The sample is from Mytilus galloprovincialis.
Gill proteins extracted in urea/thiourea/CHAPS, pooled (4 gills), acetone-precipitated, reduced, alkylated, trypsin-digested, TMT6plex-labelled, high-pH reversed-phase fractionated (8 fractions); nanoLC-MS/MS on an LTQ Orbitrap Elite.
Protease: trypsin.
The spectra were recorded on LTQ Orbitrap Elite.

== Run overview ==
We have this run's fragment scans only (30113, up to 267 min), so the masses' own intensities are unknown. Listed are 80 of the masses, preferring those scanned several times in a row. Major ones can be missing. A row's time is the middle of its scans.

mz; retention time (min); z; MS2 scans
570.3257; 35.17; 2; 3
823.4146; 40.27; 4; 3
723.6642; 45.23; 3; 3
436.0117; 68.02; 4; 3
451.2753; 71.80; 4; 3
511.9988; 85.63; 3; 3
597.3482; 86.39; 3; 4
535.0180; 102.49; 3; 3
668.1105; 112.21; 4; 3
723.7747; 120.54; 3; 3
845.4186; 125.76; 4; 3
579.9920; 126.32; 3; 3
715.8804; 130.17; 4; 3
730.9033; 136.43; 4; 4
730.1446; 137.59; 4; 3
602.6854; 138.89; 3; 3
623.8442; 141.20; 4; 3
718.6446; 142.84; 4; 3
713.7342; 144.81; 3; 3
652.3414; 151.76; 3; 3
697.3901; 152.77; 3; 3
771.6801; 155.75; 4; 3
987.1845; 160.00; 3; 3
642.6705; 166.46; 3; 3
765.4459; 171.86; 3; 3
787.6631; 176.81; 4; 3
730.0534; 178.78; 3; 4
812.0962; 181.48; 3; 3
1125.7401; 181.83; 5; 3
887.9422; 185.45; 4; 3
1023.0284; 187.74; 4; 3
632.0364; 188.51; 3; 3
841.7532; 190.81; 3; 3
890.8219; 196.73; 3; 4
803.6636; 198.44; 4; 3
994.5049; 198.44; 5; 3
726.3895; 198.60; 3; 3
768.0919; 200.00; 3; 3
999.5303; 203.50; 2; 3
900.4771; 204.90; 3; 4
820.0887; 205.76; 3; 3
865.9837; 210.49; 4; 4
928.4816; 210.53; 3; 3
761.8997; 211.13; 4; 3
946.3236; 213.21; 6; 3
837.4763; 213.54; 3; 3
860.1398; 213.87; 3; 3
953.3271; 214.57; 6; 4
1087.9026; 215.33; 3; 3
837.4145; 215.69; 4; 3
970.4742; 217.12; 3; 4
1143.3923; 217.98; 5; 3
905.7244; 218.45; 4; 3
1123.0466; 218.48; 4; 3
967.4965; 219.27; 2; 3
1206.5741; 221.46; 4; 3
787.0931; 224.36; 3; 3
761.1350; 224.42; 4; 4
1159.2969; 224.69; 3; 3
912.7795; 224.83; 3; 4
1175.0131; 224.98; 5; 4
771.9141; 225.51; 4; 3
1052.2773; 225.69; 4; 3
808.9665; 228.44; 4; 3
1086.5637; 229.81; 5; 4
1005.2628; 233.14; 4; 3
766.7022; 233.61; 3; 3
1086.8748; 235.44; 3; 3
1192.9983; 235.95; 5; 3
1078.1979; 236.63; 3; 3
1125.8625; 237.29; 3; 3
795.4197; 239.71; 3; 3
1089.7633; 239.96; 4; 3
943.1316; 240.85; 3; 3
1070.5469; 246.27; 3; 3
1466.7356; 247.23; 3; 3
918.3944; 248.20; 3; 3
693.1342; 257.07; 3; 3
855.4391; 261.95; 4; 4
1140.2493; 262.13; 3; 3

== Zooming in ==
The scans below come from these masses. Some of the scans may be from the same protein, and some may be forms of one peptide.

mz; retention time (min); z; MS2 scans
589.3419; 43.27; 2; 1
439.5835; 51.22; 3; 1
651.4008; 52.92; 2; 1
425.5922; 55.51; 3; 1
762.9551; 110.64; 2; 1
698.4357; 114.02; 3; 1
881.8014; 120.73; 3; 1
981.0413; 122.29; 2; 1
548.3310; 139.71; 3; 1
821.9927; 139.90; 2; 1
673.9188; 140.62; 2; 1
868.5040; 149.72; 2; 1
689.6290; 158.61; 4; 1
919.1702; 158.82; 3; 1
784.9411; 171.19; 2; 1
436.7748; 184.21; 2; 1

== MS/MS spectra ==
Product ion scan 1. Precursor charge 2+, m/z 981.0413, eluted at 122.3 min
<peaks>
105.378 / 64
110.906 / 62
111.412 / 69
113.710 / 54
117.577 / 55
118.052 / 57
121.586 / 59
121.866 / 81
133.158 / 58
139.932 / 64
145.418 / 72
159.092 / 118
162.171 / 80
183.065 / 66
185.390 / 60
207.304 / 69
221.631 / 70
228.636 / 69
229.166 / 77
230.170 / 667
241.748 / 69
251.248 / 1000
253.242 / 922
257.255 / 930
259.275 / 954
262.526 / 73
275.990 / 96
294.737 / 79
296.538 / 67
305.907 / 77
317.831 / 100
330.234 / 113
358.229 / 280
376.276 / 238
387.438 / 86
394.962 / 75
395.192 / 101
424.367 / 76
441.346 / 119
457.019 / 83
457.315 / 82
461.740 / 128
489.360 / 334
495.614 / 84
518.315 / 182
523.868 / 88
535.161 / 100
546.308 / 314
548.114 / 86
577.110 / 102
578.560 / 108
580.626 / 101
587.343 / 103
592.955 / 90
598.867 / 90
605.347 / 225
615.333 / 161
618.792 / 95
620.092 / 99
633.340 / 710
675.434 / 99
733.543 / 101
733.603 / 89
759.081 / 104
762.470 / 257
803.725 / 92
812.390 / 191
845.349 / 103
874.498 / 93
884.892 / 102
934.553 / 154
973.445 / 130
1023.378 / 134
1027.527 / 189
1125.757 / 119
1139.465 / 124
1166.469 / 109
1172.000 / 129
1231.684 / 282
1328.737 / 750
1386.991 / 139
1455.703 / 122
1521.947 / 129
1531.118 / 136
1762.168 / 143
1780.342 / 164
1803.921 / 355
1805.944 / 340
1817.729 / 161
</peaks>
Interpreted peaks: 376.276 y1, 489.360 y2, 675.434 y3, 762.470 y4, 934.553 y6, 1231.684 y9, 1328.737 y10, 358.229 b1, 546.308 b3, 633.340 b4, 1027.527 b8, 615.333 b4-H2O, 1455.703 b12-NH3, 330.234 a1, 518.315 a3, 605.347 a4, 395.192 int. PPAE, 159.092 immonium W, 230.170 intact tag
Hits: {"[TMT6plex]-QSTSPPAETASWLK[TMT6plex]": "99%"}
Protein: Reticulon-like protein (MGAL_10B026016, A0A8B6EAE0)

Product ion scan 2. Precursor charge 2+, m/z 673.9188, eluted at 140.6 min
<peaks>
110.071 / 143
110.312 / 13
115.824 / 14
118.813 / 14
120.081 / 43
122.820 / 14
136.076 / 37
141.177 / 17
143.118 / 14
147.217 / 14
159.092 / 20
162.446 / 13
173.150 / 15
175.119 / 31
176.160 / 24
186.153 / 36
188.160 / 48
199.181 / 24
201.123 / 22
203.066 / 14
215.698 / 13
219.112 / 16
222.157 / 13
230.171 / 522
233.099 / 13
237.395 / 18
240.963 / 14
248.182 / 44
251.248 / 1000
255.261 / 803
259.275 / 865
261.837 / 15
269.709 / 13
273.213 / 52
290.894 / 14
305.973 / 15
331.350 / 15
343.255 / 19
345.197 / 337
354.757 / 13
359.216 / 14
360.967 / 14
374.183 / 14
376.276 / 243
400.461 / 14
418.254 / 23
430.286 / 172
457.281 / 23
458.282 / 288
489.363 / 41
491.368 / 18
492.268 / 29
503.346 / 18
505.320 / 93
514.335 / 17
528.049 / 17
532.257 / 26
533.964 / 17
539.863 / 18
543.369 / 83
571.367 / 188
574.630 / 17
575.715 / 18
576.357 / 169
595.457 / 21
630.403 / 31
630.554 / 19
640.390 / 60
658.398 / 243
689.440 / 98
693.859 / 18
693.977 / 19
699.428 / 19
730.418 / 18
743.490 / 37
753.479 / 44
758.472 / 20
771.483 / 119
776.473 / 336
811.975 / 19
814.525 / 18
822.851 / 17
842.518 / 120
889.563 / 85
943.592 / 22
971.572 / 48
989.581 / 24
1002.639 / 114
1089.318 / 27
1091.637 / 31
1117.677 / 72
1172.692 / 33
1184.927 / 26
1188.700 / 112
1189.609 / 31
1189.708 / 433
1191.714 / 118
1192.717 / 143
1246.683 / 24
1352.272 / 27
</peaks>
Interpreted peaks: 376.276 y1, 505.320 y2, 576.357 y3, 689.440 y4, 776.473 y5, 889.563 y6, 1002.639 y7, 345.197 b1, 458.282 b2, 571.367 b3, 658.398 b4, 771.483 b5, 842.518 b6, 971.572 b7, 640.390 b4-H2O, 753.479 b5-H2O, 430.286 a2, 543.369 a3, 630.403 a4, 743.490 a5, 814.525 a6, 230.171 intact tag
Hits: {"[TMT6plex]-DLISLAEK[TMT6plex]": "99%"}
Protein: Arsenite methyltransferase (MGAL_10B025177, A0A8B6F131)

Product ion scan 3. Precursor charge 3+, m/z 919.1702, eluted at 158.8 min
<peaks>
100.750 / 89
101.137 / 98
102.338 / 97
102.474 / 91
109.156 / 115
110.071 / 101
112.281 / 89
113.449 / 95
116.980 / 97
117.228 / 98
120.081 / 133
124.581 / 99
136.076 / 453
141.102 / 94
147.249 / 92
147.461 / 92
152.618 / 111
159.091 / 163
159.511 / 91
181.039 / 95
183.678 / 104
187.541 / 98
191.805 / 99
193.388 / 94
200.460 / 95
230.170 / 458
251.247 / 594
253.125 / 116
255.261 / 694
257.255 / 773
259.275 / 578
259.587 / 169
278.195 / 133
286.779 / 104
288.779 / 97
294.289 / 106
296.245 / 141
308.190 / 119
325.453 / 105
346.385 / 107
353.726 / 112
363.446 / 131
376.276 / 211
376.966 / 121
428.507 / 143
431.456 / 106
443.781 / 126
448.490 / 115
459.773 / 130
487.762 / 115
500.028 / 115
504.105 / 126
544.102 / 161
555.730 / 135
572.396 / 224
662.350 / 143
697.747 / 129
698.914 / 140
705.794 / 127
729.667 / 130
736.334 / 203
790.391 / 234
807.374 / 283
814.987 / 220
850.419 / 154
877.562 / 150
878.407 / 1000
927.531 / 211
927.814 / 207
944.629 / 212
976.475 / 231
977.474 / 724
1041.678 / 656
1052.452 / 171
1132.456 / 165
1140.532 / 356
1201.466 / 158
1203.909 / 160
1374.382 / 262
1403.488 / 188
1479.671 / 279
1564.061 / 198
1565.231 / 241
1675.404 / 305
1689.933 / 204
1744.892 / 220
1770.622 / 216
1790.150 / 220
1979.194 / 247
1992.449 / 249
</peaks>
Interpreted peaks: 376.276 y1, 944.629 y4, 1041.678 y5, 736.334 b4, 807.374 b5, 878.407 b6, 977.474 b7, 1140.532 b8, 850.419 a6, 120.081 immonium F, 136.076 immonium Y, 230.170 intact tag
Hits: {"[TMT6plex]-DFEDAAVYEFAVQPPNK[TMT6plex]K[TMT6plex]": "90%"}
Protein: VWFA domain-containing protein (MGAL_10B022924, A0A8B6HIP6)

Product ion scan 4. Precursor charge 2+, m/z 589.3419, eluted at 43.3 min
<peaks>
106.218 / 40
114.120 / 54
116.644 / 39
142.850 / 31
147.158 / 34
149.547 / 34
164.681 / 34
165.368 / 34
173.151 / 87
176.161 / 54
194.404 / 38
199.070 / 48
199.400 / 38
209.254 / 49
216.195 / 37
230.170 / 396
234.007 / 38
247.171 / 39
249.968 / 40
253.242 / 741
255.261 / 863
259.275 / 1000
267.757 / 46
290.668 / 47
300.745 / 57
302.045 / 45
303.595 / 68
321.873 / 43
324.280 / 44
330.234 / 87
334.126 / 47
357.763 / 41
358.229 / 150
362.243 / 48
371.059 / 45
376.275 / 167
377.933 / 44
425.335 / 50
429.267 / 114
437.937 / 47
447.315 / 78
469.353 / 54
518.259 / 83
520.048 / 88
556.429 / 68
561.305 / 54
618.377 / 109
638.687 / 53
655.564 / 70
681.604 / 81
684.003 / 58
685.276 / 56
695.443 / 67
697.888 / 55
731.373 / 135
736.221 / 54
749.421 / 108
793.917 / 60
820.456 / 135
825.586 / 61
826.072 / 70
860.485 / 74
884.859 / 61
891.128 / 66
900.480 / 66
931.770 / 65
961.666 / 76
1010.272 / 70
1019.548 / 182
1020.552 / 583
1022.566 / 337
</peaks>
Interpreted peaks: 376.275 y1, 447.315 y2, 618.377 y4, 749.421 y5, 820.456 y6, 358.229 b1, 429.267 b2, 731.373 b5, 330.234 a1, 230.170 intact tag
Hits: {"[TMT6plex]-QAMGNAK[TMT6plex]": "90%"}
Protein: VWFA domain-containing protein (MGAL_10B022924, A0A8B6HIP6)

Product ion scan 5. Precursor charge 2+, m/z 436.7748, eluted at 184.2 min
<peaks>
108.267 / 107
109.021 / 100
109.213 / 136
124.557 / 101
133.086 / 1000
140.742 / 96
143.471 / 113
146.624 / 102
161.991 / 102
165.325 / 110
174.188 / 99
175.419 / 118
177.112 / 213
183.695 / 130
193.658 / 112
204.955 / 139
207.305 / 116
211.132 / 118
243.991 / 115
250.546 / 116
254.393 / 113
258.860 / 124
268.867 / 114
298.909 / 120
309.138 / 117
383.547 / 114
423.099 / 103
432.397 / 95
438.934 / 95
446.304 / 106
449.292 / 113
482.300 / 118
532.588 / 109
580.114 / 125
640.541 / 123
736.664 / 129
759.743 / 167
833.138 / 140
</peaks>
Interpreted peaks: none
Hits: no peptide assigned

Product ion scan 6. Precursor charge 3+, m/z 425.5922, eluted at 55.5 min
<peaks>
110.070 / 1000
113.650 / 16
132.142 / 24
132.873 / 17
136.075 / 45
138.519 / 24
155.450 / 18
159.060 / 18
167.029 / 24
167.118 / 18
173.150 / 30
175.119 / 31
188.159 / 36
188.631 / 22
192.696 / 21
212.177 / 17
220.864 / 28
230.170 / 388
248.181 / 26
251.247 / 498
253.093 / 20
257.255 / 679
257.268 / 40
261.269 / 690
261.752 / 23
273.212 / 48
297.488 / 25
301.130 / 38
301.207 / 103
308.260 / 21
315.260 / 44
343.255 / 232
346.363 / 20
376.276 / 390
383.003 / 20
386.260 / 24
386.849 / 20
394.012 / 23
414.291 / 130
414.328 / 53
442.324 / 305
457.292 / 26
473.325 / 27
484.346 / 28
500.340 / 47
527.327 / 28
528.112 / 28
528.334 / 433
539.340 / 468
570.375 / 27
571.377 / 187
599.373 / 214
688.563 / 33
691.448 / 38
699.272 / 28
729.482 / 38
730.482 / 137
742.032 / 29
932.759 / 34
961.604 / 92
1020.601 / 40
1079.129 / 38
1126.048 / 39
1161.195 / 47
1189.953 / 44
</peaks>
Interpreted peaks: 376.276 y1, 539.340 y2, 301.207 b1, 414.291 b2, 528.334 b3, 599.373 b4, 273.212 a1, 500.340 a3, 571.377 a4, 110.070 immonium H, 136.075 immonium Y, 230.170 intact tag
Hits: {"[TMT6plex]-AINAHYK[TMT6plex]": "95%"}
Protein: Isovaleryl-CoA dehydrogenase, mitochondrial (MGAL_10B069098, A0A8B6BRE1)

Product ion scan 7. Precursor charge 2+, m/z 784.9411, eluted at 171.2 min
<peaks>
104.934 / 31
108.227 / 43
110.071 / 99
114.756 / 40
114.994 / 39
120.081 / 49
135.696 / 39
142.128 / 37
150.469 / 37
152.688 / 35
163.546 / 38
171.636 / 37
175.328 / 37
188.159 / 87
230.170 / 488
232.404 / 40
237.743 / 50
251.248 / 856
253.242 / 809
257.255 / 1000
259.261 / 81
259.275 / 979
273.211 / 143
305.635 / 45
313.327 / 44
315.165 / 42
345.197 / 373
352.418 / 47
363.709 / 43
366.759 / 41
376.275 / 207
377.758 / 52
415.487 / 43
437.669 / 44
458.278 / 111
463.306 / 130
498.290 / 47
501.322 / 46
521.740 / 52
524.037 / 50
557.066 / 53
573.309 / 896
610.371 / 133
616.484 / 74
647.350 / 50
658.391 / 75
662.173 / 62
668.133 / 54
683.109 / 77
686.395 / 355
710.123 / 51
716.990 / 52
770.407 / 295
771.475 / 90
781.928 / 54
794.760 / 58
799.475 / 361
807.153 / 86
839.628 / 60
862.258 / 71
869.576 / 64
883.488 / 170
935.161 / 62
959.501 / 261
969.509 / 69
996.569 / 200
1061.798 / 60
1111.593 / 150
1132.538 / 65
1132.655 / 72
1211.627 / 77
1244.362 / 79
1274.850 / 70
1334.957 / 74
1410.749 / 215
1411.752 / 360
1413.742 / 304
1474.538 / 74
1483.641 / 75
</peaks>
Interpreted peaks: 376.275 y1, 463.306 y2, 610.371 y3, 770.407 y4, 883.488 y5, 996.569 y6, 1111.593 y7, 345.197 b1, 458.278 b2, 573.309 b3, 686.395 b4, 799.475 b5, 959.501 b6, 658.391 a4, 771.475 a5, 120.081 immonium F, 230.170 intact tag
Hits: {"[TMT6plex]-DIDLLC[Carbamidomethyl]FSK[TMT6plex]": "99%"}
Protein: Death domain-containing protein (AM593_10463, A0A3R5Q5S8)

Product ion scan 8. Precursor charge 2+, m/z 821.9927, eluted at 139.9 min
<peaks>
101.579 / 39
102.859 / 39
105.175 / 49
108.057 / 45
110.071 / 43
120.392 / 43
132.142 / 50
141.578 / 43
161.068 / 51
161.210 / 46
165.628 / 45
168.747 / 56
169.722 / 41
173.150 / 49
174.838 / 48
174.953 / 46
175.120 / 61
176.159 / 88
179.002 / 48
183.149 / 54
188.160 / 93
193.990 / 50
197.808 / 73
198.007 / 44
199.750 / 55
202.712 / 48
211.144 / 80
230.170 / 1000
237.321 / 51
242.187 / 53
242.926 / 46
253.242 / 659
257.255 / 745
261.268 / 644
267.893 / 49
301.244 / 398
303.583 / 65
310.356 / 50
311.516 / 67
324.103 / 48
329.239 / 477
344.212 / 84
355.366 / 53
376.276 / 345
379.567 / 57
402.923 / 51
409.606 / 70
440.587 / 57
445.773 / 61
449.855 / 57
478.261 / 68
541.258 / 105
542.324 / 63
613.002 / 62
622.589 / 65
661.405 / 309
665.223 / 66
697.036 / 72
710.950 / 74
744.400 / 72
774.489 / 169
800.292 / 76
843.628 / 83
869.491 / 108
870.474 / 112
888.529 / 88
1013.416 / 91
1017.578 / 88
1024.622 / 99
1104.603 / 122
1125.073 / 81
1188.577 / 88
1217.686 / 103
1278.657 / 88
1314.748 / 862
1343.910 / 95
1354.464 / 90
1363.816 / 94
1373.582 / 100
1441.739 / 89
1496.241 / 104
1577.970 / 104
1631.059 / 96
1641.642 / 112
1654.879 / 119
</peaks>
Interpreted peaks: 376.276 y1, 661.405 y4, 774.489 y5, 888.529 y6, 1017.578 y7, 1104.603 y8, 1217.686 y9, 1314.748 y10, 329.239 b1, 869.491 b6, 301.244 a1, 541.258 int. PLSEN, 230.170 intact tag
Hits: {"[TMT6plex]-VPLSENIGLDK[TMT6plex]": "99%"}
Protein: Glutathione reductase (MGAL_10B029158, A0A8B6DU33)

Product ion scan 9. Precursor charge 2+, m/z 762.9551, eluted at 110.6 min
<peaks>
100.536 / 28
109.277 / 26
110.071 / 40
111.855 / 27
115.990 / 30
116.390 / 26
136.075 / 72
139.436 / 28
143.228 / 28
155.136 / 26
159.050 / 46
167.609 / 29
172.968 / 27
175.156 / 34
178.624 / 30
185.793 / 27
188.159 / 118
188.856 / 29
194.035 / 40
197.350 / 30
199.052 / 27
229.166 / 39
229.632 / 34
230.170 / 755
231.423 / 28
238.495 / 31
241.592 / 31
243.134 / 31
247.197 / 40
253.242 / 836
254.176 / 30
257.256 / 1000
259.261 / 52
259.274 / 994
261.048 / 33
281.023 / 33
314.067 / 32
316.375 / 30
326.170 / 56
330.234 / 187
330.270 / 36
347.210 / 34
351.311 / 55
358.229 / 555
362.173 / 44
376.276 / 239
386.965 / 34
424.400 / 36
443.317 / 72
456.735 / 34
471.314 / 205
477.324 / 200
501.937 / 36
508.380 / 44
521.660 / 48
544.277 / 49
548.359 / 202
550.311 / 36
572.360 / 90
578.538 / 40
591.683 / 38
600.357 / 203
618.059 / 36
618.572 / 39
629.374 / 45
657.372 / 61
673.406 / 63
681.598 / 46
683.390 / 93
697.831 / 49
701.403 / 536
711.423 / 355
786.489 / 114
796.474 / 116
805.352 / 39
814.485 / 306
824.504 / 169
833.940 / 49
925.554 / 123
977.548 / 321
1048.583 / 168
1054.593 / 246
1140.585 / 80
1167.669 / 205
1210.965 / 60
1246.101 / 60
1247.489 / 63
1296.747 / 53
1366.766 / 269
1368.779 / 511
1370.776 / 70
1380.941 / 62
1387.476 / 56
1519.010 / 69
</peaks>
Interpreted peaks: 376.276 y1, 477.324 y2, 548.359 y3, 711.423 y4, 824.504 y5, 925.554 y6, 1054.593 y7, 1167.669 y8, 358.229 b1, 471.314 b2, 600.357 b3, 701.403 b4, 814.485 b5, 977.548 b6, 1048.583 b7, 347.210 y4-H2O 2+, 683.390 b4-H2O, 796.474 b5-H2O, 330.234 a1, 443.317 a2, 572.360 a3, 673.406 a4, 786.489 a5, 136.075 immonium Y, 230.170 intact tag
Hits: {"[TMT6plex]-QIETIYATK[TMT6plex]": "99%"}
Protein: Signal transducer and activator of transcription 5B (MGAL_10B092482, A0A8B6EWX1)

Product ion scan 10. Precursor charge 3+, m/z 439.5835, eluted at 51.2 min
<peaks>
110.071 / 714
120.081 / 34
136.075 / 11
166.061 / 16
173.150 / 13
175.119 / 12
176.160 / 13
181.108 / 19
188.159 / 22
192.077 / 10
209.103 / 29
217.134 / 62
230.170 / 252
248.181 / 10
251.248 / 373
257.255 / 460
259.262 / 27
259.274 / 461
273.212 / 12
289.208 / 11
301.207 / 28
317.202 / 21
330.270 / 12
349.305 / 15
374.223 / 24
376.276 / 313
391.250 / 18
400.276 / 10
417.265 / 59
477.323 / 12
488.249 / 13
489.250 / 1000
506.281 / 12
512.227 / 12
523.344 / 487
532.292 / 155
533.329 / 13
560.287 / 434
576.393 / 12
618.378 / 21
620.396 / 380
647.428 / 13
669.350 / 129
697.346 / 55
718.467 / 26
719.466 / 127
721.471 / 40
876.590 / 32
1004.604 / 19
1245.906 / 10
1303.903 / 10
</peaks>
Interpreted peaks: 376.276 y1, 523.344 y2, 620.396 y3, 317.202 b1, 374.223 b2, 489.250 b3, 560.287 b4, 697.346 b5, 289.208 a1, 532.292 a4, 669.350 a5, 181.108 int. AH-CO, 209.103 int. AH, 110.071 immonium H, 120.081 immonium F, 230.170 intact tag
Hits: {"[TMT6plex]-SGDAHPFK[TMT6plex]": "99%"}
Protein: Reticulon-like protein (MGAL_10B026016, A0A8B6EAE0)

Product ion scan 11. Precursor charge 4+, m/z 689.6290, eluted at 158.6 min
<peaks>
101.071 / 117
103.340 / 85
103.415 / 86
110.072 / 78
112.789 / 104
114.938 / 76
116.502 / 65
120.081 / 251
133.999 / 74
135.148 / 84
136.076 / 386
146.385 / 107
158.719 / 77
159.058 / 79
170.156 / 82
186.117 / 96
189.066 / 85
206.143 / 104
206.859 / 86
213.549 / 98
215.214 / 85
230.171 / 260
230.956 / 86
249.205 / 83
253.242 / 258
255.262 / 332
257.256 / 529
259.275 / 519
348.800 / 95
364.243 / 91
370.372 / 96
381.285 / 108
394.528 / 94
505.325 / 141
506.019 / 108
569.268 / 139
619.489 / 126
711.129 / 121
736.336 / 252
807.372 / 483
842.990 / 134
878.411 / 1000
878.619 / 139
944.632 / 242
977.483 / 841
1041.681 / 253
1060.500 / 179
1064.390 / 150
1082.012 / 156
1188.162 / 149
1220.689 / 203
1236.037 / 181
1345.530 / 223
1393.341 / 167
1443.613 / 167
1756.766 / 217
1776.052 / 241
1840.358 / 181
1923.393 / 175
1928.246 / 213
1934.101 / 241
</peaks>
The same neutral mass as scan 3, at another charge and at about the same time. Recurring here: that scan's b4, b5, b6, b7, y4 and y5.
Interpreted peaks: 944.632 y4, 1041.681 y5, 736.336 b4, 807.372 b5, 878.411 b6, 977.483 b7, 101.071 immonium Q, 120.081 immonium F, 136.076 immonium Y, 230.171 intact tag
Hits: {"[TMT6plex]-DFEDAAVYEFAVQPPNK[TMT6plex]K[TMT6plex]": "90%"}
Protein: VWFA domain-containing protein (MGAL_10B022924, A0A8B6HIP6)

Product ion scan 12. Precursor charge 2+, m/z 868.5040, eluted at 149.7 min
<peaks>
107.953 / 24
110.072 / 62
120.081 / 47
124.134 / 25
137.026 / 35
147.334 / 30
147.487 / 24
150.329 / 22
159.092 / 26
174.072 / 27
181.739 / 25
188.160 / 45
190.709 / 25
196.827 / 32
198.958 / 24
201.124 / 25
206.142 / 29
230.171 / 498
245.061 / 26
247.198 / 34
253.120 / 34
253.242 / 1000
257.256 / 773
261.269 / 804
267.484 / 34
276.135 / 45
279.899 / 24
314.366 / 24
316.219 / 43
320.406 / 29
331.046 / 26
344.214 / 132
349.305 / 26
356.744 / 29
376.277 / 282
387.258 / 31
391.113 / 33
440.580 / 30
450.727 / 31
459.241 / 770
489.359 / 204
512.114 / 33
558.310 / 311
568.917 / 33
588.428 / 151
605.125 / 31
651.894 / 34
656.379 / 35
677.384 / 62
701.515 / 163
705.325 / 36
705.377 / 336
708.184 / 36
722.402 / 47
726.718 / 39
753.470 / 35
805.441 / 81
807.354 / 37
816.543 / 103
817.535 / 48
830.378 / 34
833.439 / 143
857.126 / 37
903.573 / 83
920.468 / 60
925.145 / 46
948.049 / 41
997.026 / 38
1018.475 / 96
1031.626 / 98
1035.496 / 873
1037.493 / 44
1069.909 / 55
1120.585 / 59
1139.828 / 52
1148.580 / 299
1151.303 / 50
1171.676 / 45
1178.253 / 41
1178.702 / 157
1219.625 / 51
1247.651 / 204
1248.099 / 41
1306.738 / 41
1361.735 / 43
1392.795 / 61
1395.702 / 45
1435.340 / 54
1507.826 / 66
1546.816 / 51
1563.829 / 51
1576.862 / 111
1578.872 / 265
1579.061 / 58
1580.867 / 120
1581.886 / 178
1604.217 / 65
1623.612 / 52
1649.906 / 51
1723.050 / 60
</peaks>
Interpreted peaks: 376.277 y1, 489.359 y2, 588.428 y3, 701.515 y4, 816.543 y5, 903.573 y6, 1031.626 y7, 1178.702 y8, 1392.795 y10, 344.214 b1, 459.241 b2, 558.310 b3, 705.377 b4, 833.439 b5, 920.468 b6, 1035.496 b7, 1148.580 b8, 1247.651 b9, 1018.475 b7-NH3, 316.219 a1, 677.384 a4, 805.441 a5, 1120.585 a8, 276.135 int. FQ, 120.081 immonium F, 230.171 intact tag
Hits: {"[TMT6plex]-NDVFQSDIVLK[TMT6plex]": "99%"}
Protein: NAD(P) transhydrogenase, mitochondrial (MGAL_10B079845, A0A8B6HSX3)

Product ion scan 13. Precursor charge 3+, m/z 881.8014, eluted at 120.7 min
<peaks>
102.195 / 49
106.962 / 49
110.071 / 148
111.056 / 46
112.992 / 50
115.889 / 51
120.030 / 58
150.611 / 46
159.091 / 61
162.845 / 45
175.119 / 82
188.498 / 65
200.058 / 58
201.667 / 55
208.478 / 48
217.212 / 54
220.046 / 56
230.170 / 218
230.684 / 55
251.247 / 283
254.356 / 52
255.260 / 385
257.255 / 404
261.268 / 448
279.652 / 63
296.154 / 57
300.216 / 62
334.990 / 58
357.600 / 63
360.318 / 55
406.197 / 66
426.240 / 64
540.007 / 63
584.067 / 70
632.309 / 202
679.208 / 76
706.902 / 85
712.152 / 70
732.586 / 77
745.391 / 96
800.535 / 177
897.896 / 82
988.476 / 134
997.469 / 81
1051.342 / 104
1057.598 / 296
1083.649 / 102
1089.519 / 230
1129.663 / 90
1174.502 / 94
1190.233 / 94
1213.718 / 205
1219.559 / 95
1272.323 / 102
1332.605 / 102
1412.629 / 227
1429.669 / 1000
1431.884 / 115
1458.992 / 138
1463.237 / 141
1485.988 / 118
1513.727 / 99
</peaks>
Interpreted peaks: 175.119 y1, 632.309 y6, 745.391 y7, 988.476 y9, 1089.519 y10, 1332.605 y12, 1429.669 y13, 800.535 b3, 1412.629 y13-NH3, 159.091 immonium W, 230.170 intact tag
Hits: {"[TMT6plex]-NK[TMT6plex]VWLDPNETNEIANANSR": "90%"}
Protein: Ribosomal protein L19 (MGAL_10B048134, A0A8B6C9W6)

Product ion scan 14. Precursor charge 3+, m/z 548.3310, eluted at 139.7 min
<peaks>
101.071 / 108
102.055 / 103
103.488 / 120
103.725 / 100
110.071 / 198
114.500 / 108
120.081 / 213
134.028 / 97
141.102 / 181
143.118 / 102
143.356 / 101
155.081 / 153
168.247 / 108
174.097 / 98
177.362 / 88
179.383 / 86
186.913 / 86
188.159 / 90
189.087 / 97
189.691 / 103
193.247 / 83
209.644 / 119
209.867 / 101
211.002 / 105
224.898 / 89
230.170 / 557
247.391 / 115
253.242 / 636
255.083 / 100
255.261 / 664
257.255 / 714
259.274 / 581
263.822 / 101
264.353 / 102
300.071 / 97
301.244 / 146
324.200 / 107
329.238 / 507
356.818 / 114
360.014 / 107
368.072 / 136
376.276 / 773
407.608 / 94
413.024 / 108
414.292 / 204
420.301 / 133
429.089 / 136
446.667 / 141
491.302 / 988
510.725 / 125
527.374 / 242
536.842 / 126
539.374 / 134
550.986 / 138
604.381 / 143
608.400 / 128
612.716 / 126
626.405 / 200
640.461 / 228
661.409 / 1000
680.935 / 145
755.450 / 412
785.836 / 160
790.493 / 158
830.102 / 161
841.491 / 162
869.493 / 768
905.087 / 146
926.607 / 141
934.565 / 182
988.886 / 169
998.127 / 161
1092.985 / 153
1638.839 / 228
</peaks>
Same neutral mass as scan 8, in a different charge state and at about the same time. Shared peaks include scan 8's b1, b6, y1 and y4.
Interpreted peaks: 376.276 y1, 491.302 y2, 604.381 y3, 661.409 y4, 329.238 b1, 539.374 b3, 626.405 b4, 755.450 b5, 869.493 b6, 608.400 b4-H2O, 301.244 a1, 102.055 immonium E, 230.170 intact tag
Hits: {"[TMT6plex]-VPLSENIGLDK[TMT6plex]": "99%"}
Protein: Glutathione reductase (MGAL_10B029158, A0A8B6DU33)

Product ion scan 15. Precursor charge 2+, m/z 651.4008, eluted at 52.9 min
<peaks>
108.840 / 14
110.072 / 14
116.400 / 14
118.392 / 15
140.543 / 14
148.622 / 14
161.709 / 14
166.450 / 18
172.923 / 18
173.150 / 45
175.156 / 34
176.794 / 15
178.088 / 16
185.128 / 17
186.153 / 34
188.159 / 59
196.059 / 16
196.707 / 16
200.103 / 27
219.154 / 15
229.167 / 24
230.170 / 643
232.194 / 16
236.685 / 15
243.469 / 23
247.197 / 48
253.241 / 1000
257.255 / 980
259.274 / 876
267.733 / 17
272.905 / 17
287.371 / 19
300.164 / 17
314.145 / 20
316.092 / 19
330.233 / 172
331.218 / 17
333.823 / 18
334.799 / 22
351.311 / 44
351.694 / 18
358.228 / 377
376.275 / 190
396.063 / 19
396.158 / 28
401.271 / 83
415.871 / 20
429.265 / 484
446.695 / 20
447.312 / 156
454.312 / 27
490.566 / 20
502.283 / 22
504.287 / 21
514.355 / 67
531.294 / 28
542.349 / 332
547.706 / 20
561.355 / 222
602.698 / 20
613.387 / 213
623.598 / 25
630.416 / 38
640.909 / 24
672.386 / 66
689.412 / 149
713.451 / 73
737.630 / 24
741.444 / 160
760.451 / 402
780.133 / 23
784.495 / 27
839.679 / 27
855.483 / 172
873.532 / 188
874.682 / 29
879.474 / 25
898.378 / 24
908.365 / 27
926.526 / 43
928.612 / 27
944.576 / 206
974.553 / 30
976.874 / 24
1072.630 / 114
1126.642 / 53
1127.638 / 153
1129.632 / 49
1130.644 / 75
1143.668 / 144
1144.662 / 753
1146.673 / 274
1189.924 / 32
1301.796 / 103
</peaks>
Interpreted peaks: 376.275 y1, 447.312 y2, 561.355 y3, 689.412 y4, 760.451 y5, 873.532 y6, 944.576 y7, 358.228 b1, 429.265 b2, 542.349 b3, 613.387 b4, 741.444 b5, 855.483 b6, 926.526 b7, 672.386 y4-NH3, 330.233 a1, 401.271 a2, 514.355 a3, 713.451 a5, 1301.796 precursor, 314.145 int. AQN, 230.170 intact tag
Hits: {"[TMT6plex]-QAIAQNAK[TMT6plex]": "99%"}
Protein: VWFA domain-containing protein (MGAL_10B022924, A0A8B6HIP6)

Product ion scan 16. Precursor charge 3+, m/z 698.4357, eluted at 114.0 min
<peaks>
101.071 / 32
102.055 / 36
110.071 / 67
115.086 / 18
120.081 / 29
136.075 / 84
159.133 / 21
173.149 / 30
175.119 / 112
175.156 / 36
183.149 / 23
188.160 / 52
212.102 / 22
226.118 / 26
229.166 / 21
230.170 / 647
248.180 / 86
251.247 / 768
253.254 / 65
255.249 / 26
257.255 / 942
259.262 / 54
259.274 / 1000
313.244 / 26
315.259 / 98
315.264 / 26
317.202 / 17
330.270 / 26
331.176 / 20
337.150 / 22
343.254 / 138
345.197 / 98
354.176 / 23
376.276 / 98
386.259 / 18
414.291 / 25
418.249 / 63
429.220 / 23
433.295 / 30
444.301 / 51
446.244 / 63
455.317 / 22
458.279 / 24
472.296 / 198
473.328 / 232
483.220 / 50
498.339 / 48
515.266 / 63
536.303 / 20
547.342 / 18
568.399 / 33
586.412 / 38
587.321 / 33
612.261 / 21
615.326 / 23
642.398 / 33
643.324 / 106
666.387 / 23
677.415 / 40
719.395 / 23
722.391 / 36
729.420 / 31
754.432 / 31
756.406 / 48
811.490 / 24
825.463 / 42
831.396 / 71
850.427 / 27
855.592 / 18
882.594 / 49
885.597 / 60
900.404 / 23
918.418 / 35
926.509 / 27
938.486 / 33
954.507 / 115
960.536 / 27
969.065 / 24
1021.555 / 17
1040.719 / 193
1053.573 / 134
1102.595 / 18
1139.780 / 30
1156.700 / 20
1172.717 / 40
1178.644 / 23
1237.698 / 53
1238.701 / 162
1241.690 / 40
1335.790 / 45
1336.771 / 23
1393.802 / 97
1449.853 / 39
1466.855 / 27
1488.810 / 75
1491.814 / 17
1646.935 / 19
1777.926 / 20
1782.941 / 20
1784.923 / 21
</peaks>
Interpreted peaks: 376.276 y1, 473.328 y2, 586.412 y3, 1040.719 y5, 1139.780 y6, 343.254 b1, 472.296 b2, 825.463 b5, 954.507 b6, 1053.573 b7, 455.317 y2-H2O, 568.399 y3-H2O, 315.259 a1, 444.301 a2, 926.509 a6, 101.071 immonium Q, 102.055 immonium E, 230.170 intact tag
Hits: {"[TMT6plex]-IEPQQEVPK[TMT6plex]LPK[TMT6plex]": "99%"}
Protein: Reticulon-like protein (MGAL_10B026016, A0A8B6EAE0)

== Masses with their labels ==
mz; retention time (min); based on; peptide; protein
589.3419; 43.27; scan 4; [TMT6plex]-QAMGNAK[TMT6plex]; VWFA domain-containing protein (A0A8B6HIP6)
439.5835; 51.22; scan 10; [TMT6plex]-SGDAHPFK[TMT6plex]; Reticulon-like protein (A0A8B6EAE0)
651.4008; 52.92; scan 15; [TMT6plex]-QAIAQNAK[TMT6plex]; VWFA domain-containing protein (A0A8B6HIP6)
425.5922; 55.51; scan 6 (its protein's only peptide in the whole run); [TMT6plex]-AINAHYK[TMT6plex]; Isovaleryl-CoA dehydrogenase, mitochondrial (A0A8B6BRE1) (rests on one peptide)
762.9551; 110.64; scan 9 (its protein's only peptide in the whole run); [TMT6plex]-QIETIYATK[TMT6plex]; Signal transducer and activator of transcription 5B (A0A8B6EWX1) (rests on one peptide)
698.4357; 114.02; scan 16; [TMT6plex]-IEPQQEVPK[TMT6plex]LPK[TMT6plex]; Reticulon-like protein (A0A8B6EAE0)
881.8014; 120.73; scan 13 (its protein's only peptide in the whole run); [TMT6plex]-NK[TMT6plex]VWLDPNETNEIANANSR; Ribosomal protein L19 (A0A8B6C9W6) (rests on one peptide)
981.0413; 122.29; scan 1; [TMT6plex]-QSTSPPAETASWLK[TMT6plex]; Reticulon-like protein (A0A8B6EAE0)
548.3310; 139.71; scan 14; [TMT6plex]-VPLSENIGLDK[TMT6plex]; Glutathione reductase (A0A8B6DU33)
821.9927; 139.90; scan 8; [TMT6plex]-VPLSENIGLDK[TMT6plex]; Glutathione reductase (A0A8B6DU33)
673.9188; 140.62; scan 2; [TMT6plex]-DLISLAEK[TMT6plex]; Arsenite methyltransferase (A0A8B6F131)
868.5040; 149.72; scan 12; [TMT6plex]-NDVFQSDIVLK[TMT6plex]; NAD(P) transhydrogenase, mitochondrial (A0A8B6HSX3)
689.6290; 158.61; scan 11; [TMT6plex]-DFEDAAVYEFAVQPPNK[TMT6plex]K[TMT6plex]; VWFA domain-containing protein (A0A8B6HIP6)
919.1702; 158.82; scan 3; [TMT6plex]-DFEDAAVYEFAVQPPNK[TMT6plex]K[TMT6plex]; VWFA domain-containing protein (A0A8B6HIP6)
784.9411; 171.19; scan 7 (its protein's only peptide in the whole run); [TMT6plex]-DIDLLC[Carbamidomethyl]FSK[TMT6plex]; Death domain-containing protein (A0A3R5Q5S8) (rests on one peptide)
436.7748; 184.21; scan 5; no label; -

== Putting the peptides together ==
- Scans 1, 10 and 16: 3 peptides of Reticulon-like protein (MGAL_10B026016, A0A8B6EAE0). These scans cover residues 113-124, 130-143 and 236-243 of its 296 residues.
- Scans 3, 4, 11 and 15: 3 peptides of VWFA domain-containing protein (MGAL_10B022924, A0A8B6HIP6). These scans cover residues 555-561, 584-601 and 636-643 of its 691 residues.